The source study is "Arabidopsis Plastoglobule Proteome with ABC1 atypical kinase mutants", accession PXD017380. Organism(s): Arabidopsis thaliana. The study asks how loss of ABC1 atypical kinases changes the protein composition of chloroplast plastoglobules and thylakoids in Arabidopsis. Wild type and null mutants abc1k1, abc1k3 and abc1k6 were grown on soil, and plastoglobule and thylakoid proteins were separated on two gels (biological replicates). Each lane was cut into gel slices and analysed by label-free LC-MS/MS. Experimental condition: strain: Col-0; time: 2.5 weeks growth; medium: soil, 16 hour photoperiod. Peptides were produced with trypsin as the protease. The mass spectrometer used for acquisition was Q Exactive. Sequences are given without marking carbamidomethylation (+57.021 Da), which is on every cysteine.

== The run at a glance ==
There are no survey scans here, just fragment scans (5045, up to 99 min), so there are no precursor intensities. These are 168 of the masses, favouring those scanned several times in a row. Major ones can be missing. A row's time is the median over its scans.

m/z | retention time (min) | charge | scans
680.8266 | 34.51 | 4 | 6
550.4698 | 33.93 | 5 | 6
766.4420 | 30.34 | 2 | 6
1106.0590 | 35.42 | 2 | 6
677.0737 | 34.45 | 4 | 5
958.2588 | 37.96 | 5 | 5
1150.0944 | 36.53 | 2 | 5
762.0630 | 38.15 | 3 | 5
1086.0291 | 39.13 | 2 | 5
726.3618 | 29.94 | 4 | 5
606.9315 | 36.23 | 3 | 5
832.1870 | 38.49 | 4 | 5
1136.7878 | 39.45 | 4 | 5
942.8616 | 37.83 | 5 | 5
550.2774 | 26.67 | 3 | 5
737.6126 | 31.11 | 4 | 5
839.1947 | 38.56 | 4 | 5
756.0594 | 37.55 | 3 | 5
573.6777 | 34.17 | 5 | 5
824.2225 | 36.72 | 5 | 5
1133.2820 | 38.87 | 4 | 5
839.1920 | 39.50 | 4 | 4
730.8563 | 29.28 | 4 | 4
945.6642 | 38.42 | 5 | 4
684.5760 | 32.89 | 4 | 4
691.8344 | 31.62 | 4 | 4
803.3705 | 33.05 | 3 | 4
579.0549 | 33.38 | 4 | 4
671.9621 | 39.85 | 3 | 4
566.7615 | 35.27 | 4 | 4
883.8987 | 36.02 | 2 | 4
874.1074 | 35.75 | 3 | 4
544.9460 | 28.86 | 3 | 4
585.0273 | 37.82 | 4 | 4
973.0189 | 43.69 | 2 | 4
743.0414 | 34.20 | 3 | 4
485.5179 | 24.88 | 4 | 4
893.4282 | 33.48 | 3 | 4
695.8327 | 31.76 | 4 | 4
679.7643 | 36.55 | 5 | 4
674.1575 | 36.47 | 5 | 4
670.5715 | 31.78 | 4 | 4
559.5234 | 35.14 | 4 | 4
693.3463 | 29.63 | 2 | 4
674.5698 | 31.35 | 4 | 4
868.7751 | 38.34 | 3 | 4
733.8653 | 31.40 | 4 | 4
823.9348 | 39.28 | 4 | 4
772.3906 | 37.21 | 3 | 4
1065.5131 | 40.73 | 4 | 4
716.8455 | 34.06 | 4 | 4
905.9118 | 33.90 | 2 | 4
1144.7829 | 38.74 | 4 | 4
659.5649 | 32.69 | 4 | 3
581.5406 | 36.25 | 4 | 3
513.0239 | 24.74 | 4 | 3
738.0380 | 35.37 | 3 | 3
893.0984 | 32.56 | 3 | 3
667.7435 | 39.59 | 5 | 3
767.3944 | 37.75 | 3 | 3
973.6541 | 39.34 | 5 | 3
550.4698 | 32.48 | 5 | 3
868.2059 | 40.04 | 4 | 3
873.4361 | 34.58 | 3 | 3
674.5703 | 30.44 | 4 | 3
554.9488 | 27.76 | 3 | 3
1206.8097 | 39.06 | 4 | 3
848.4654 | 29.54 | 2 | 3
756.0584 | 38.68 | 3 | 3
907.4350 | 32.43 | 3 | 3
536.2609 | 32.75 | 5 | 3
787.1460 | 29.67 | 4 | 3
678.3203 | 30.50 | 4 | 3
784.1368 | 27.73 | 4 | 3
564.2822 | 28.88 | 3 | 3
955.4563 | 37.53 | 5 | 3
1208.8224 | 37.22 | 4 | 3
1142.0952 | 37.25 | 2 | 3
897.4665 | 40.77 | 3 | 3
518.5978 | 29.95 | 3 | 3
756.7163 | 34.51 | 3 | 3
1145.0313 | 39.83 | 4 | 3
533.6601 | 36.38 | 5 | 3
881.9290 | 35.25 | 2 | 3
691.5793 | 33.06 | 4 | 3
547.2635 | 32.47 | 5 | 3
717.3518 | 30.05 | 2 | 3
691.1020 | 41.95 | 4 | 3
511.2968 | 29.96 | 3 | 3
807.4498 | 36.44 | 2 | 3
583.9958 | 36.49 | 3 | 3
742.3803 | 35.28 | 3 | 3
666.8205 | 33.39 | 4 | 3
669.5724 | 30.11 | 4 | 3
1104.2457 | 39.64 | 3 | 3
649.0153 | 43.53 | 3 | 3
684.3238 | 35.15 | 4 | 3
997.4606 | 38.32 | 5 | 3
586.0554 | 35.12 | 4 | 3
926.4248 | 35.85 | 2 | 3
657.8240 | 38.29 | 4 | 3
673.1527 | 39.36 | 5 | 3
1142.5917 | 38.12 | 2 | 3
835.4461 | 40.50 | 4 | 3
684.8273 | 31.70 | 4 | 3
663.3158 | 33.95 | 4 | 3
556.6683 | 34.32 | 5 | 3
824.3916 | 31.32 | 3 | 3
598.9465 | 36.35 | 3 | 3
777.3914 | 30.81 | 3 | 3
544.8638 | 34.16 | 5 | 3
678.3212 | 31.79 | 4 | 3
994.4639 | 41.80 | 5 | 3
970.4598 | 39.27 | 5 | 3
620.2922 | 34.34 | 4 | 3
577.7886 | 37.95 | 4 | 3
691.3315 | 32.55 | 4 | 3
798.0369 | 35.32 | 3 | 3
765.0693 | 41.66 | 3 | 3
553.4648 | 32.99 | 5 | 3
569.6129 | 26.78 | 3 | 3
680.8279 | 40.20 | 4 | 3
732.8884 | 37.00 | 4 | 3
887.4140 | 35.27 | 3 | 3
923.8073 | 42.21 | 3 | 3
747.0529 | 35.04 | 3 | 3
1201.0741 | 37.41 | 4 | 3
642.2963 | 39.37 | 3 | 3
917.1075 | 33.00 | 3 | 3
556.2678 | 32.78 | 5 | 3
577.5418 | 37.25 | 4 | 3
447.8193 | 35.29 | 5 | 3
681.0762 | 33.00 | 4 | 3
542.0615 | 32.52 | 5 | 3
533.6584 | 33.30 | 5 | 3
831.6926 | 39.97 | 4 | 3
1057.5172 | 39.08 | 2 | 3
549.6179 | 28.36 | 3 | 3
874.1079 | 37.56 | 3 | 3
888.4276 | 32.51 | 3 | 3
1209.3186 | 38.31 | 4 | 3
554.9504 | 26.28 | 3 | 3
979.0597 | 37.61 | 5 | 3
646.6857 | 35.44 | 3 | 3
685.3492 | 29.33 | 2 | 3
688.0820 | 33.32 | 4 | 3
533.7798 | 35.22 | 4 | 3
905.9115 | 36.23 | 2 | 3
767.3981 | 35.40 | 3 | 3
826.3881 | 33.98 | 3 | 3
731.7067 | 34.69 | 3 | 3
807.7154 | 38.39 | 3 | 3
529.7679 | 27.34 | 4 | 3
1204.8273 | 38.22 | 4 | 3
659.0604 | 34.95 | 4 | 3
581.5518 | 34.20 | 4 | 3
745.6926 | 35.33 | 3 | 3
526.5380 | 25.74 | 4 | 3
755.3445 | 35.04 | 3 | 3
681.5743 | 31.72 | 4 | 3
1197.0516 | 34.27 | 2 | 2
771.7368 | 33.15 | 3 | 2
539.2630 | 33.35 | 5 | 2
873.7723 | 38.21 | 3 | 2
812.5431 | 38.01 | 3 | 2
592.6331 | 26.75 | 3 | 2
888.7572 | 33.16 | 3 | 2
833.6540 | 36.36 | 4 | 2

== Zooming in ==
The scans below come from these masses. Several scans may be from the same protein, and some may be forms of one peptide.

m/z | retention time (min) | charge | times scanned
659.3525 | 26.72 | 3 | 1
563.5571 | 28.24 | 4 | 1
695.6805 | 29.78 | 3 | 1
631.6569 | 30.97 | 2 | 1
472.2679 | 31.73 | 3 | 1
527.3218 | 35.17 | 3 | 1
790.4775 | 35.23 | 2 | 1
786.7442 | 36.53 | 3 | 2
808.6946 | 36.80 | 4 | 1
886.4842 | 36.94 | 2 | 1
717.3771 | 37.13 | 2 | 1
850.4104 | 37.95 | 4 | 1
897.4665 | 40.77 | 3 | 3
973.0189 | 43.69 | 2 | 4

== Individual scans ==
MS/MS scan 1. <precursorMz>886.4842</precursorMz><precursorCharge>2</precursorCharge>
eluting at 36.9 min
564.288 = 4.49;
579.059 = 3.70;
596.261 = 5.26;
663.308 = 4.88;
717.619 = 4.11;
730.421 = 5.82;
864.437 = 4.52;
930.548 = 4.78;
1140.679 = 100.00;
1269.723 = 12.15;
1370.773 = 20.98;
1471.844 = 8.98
Peptide: SAAATTEPLTVLVTGAGGR (90%)
Assignments: y(8) 730.421; y(10) 930.548; y(12) 1140.679; y(13) 1269.723; y(14) 1370.773

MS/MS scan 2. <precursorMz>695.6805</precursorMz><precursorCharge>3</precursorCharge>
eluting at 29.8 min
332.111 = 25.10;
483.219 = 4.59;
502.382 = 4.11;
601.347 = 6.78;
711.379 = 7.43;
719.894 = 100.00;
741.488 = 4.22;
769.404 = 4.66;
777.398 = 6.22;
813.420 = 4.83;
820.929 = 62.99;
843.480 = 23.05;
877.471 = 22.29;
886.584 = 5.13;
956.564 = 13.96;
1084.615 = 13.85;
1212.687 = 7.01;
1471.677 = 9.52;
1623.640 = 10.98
Peptide: SDEISDPEQQIKNANQIR (99%)
Assignments: b(3) 332.111; internal PEQQ 483.219; y(5) 601.347; y(12)-NH3(2+) 711.379; y(12)(2+) 719.894; y(13)(2+) 777.398; y(14)(2+) 820.929; y(7) 843.480; y(15)(2+) 877.471; y(8) 956.564; y(9) 1084.615; y(10) 1212.687

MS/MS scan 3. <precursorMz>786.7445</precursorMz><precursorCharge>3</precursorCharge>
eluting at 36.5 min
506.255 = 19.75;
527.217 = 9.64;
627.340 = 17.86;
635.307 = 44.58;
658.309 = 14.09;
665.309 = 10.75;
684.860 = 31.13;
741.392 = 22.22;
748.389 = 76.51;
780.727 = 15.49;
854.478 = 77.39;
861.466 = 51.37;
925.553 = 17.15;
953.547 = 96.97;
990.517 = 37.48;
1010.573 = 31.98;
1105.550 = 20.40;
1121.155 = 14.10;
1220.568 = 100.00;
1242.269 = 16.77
Peptide: DGGIRELLVGKDDELLETETR (99%)
Assignments: y(4) 506.255; b(12)(2+) 627.340; y(5) 635.307; b(13)(2+) 684.860; b(7) 741.392; y(6) 748.389; parent-H2O(3+) 780.727; b(8) 854.478; y(7) 861.466; a(9) 925.553; b(9) 953.547; y(8) 990.517; b(10) 1010.573; y(9) 1105.550; y(10) 1220.568

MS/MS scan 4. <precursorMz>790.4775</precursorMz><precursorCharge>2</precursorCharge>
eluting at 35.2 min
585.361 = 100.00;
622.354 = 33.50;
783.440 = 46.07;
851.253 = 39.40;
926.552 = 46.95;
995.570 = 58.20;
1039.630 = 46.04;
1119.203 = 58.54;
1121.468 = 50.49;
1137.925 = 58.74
Peptide: GLQNKIELVPIDLK (90%)
Assignments: y(5) 585.361; b(7) 783.440; y(8) 926.552; b(9) 995.570; y(9) 1039.630

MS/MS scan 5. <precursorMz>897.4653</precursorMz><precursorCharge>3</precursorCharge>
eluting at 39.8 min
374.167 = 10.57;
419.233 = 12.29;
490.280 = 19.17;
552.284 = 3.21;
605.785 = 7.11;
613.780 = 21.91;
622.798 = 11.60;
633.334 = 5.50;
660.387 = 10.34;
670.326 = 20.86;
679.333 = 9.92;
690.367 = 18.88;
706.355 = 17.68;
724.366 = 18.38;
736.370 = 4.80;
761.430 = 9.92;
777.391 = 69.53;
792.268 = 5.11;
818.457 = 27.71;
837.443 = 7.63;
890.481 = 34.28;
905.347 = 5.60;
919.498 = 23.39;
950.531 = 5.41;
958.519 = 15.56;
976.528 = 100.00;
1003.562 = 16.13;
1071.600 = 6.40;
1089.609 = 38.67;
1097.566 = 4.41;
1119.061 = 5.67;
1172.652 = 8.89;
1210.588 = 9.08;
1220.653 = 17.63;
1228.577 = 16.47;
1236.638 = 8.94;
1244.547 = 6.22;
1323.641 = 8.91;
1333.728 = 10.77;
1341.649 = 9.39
Peptide: EMLM(ox)PKDPNATIIMLGTGTGIAPFR (45%) or EMLMPKDPNATIIM(ox)LGTGTGIAPFR (35%) or EM(ox)LMPKDPNATIIMLGTGTGIAPFR (15%)
Too few site-determining ions to place the modification firmly.
Assignments for the first candidate: b(3) 374.167; y(3) 419.233; y(4) 490.280; internal PKDPN 552.284; b(11)-H2O(2+) 613.780; b(11)(2+) 622.798; y(6) 660.387; b(12)-H2O(2+) 670.326; b(12)(2+) 679.333; y(7) 761.430; y(8) 818.457; y(9) 919.498; y(10)-H2O 958.519; y(10) 976.528; y(11)-H2O 1071.600; y(11) 1089.609; y(12) 1220.653; b(11) 1244.547; y(13) 1333.728

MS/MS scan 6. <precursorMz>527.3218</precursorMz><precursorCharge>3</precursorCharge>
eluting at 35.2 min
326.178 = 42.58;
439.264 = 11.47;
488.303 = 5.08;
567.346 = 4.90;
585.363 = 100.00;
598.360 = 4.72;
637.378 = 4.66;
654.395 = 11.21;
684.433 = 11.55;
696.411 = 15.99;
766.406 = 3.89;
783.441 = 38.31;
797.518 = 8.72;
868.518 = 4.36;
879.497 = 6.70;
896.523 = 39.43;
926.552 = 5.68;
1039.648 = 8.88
Same neutral mass as scan 4, at another charge and at about the same time. Shared peaks include scan 4's b(7), y(5), y(8) and y(9).
Peptide: GLQNKIELVPIDLK (90%)
Assignments: y(4) 488.303; y(5)-H2O 567.346; y(5) 585.363; b(6)-NH3 637.378; b(6) 654.395; y(6) 684.433; y(12)-H2O(2+) 696.411; b(7)-NH3 766.406; b(7) 783.441; y(7) 797.518; b(8)-NH3 879.497; b(8) 896.523; y(8) 926.552; y(9) 1039.648

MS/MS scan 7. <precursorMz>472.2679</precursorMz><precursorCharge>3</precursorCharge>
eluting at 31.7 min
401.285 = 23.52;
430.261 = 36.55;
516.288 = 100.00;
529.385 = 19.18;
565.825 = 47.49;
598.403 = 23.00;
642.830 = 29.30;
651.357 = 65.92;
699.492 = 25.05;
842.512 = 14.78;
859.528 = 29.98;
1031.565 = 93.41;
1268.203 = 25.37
Peptide: IGNVGDCGLKLLR (99%)
Assignments: y(3) 401.285; y(7)(2+) 430.261; y(9)(2+) 516.288; y(4) 529.385; y(10)(2+) 565.825; y(12)(2+) 651.357; y(6) 699.492; y(7) 859.528; y(9) 1031.565

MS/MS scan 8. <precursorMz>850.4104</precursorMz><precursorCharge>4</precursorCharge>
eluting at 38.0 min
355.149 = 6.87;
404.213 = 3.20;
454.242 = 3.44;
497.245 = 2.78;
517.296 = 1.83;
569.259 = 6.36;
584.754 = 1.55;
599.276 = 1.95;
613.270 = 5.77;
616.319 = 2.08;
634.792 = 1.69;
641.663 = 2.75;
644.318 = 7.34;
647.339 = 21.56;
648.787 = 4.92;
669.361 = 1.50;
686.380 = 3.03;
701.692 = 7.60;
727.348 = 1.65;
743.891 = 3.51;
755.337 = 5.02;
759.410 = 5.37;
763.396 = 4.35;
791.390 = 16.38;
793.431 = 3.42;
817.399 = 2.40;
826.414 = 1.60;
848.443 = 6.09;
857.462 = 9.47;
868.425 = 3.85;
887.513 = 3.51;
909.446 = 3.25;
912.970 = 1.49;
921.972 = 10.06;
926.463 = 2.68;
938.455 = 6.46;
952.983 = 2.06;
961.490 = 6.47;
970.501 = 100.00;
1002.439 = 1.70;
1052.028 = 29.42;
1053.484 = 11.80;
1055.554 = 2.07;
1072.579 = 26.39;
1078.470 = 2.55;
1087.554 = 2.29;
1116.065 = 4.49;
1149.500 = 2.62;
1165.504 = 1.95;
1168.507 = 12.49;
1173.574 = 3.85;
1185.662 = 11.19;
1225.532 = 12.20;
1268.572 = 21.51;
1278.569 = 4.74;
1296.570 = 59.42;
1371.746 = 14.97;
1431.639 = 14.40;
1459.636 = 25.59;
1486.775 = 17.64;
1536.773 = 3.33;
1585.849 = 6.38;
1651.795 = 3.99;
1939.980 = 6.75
Peptide: GGRPEFFFDDGAYPEQVDWIGQKNQIDAAK (99%)
Assignments: y(4) 404.213; b(5) 497.245; y(5) 517.296; internal PEQVD 569.259; b(10)(2+) 584.754; b(11)(2+) 613.270; a(6) 616.319; b(6) 644.318; y(17)(3+) 647.339; b(12)(2+) 648.787; y(12)(2+) 686.380; y(18)(3+) 701.692; y(13)(2+) 743.891; internal PEQVDW 755.337; y(7) 759.410; a(7) 763.396; b(7) 791.390; y(14)(2+) 793.431; y(15)-H2O(2+) 848.443; y(15)(2+) 857.462; y(16)-H2O(2+) 912.970; y(16)(2+) 921.972; b(8) 938.455; y(17)-H2O(2+) 961.490; y(17)(2+) 970.501; y(18)(2+) 1052.028; b(9) 1053.484; y(10)-NH3 1055.554; y(10) 1072.579; y(19)(2+) 1087.554; y(20)(2+) 1116.065; b(10) 1168.507; y(21)(2+) 1173.574; y(11) 1185.662; b(11) 1225.532; a(12) 1268.572; b(12)-H2O 1278.569; b(12) 1296.570; y(12) 1371.746; a(13) 1431.639; b(13) 1459.636; y(13) 1486.775; y(14) 1585.849; y(17) 1939.980

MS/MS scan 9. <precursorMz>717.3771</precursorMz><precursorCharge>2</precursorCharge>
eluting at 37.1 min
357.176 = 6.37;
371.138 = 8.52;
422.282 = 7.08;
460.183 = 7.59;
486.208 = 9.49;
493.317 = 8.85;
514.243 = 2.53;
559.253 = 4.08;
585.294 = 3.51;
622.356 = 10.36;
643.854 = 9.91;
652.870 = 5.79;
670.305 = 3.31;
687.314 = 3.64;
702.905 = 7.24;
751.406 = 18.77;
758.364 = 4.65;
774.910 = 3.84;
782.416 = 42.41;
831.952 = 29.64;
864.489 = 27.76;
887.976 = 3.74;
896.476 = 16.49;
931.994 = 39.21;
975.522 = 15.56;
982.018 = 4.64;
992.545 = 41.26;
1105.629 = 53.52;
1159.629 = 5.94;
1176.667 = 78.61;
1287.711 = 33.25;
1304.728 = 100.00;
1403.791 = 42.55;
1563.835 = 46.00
Peptide: no reliable match

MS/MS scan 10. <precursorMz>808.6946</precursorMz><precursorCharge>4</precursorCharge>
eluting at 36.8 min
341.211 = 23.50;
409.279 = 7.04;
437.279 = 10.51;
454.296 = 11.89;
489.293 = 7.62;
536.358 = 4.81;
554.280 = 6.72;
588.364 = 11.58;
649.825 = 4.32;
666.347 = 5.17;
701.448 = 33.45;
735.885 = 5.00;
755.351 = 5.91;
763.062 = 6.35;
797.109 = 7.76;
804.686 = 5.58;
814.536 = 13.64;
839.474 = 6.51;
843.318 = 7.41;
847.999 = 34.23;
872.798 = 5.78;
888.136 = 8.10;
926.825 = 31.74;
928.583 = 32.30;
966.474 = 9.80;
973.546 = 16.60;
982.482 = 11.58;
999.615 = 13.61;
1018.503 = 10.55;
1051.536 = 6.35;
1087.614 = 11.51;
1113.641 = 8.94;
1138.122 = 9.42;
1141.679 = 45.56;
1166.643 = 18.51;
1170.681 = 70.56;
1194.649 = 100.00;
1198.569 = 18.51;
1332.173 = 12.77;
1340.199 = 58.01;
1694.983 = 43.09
Peptide: QIVLVGSM(ox)GGTNINHPLNSIGNANILVWKR (90%)
Assignments: b(4)-NH3 437.279; b(4) 454.296; y(3) 489.293; y(4) 588.364; y(5) 701.448; y(6) 814.536; y(15)-NH3(2+) 839.474; y(15)(2+) 847.999; y(26)(3+) 926.825; y(7) 928.583; b(19)-NH3(2+) 966.474; y(17)(2+) 973.546; y(8) 999.615; b(21)-NH3(2+) 1051.536; y(9) 1113.641; y(10) 1170.681; y(22)(2+) 1194.649; y(25)(2+) 1340.199; y(15) 1694.983

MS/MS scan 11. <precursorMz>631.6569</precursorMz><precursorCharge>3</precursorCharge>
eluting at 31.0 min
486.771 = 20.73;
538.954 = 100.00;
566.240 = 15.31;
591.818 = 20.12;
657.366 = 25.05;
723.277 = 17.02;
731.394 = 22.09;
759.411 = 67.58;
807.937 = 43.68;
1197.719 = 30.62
Peptide: YDPGFLIDKAHTATTSR (90%)
Assignments: y(9)(2+) 486.771; y(15)(3+) 538.954; y(11)-H2O(2+) 591.818; y(12)(2+) 657.366; y(14)(2+) 759.411; y(15)(2+) 807.937

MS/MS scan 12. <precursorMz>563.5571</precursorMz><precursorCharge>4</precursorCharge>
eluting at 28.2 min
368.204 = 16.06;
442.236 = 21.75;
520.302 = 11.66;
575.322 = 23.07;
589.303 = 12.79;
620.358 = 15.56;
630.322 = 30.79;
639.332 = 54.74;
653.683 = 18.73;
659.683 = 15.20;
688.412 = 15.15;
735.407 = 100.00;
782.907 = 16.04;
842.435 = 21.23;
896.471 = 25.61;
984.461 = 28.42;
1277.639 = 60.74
Peptide: FKALDLASKPEGTGTPTKDFK (90%)
Assignments: y(6)(2+) 368.204; b(5) 575.322; internal PTKDF 589.303; y(12)-H2O(2+) 630.322; y(12)(2+) 639.332; b(6) 688.412; y(6) 735.407; y(17)(2+) 896.471; y(12) 1277.639

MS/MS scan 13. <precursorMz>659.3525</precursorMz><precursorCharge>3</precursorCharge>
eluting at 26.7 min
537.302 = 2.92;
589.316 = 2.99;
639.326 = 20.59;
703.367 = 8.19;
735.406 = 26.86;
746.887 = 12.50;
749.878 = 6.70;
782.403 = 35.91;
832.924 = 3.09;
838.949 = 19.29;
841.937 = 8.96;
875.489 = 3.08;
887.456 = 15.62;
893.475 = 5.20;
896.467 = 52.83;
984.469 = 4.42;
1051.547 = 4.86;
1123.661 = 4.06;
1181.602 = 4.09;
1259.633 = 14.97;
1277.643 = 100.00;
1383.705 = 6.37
Compared with scan 12, the neutral mass is about 275.16 Da lighter. Recurring here: that scan's y(6), y(12), y(12)(2+) and y(17)(2+).
Peptide: ALDLASKPEGTGTPTKDFK (99%)
Assignments: y(4) 537.302; y(12)(2+) 639.326; y(13)(2+) 703.367; y(6) 735.406; y(14)(2+) 746.887; y(15)(2+) 782.403; b(17)-H2O(2+) 832.924; y(16)(2+) 838.949; b(17)(2+) 841.937; y(17)-H2O(2+) 887.456; y(8) 893.475; y(17)(2+) 896.467; y(10) 1051.547; y(12)-H2O 1259.633; y(12) 1277.643

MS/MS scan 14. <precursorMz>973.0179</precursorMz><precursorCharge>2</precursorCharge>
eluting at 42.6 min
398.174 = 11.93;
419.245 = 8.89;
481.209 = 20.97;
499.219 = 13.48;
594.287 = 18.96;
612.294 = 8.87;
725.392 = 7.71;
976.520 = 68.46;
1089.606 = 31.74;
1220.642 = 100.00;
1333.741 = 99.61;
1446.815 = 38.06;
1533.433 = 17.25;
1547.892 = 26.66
Peptide: DPNATIIMLGTGTGIAPFR (90%)
Assignments: b(4) 398.174; y(3) 419.245; b(5)-H2O 481.209; b(5) 499.219; b(6)-H2O 594.287; b(6) 612.294; b(7) 725.392; y(10) 976.520; y(11) 1089.606; y(12) 1220.642; y(13) 1333.741; y(14) 1446.815; y(15) 1547.892

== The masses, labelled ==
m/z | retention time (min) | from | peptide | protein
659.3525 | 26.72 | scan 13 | ALDLASKPEGTGTPTKDFK | At2g37660
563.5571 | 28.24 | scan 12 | FKALDLASKPEGTGTPTKDFK | At2g37660
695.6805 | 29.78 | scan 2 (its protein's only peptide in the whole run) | SDEISDPEQQIKNANQIR | hypothetical protein (A0A7G2F438) (rests on one peptide)
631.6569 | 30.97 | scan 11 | YDPGFLIDKAHTATTSR | At2g30170
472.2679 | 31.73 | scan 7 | IGNVGDCGLKLLR | At2g30170
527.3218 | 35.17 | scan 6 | GLQNKIELVPIDLK | GSTL2
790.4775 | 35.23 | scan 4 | GLQNKIELVPIDLK | GSTL2
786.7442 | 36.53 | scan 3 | DGGIRELLVGKDDELLETETR | At2g37660
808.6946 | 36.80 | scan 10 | QIVLVGSM(ox)GGTNINHPLNSIGNANILVWKR | At2g37660
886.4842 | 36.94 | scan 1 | SAAATTEPLTVLVTGAGGR | At2g37660
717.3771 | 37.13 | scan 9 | unknown | -
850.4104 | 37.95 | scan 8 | GGRPEFFFDDGAYPEQVDWIGQKNQIDAAK | At2g37660
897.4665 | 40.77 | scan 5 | EMLM(ox)PKDPNATIIMLGTGTGIAPFR (site uncertain) | LFNR1
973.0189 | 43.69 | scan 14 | DPNATIIMLGTGTGIAPFR | LFNR1

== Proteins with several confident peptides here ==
- Scans 1, 3, 8, 10, 12 and 13: 6 peptides of Uncharacterized protein At2g37660, chloroplastic (At2g37660, O80934). These scans cover residues 69-87, 164-193, 199-228, 253-273 and 295-315 of its 325 residues.
- Scans 5 and 14: 2 peptides of Ferredoxin--NADP reductase, leaf isozyme 1, chloroplastic (LFNR1, Q9FKW6). These scans cover residues 200-224 of its 360 residues.
- Scans 7 and 11: 2 peptides of Probable protein phosphatase 2C 26 (At2g30170, O64730). These scans cover residues 116-132 and 150-162 of its 298 residues.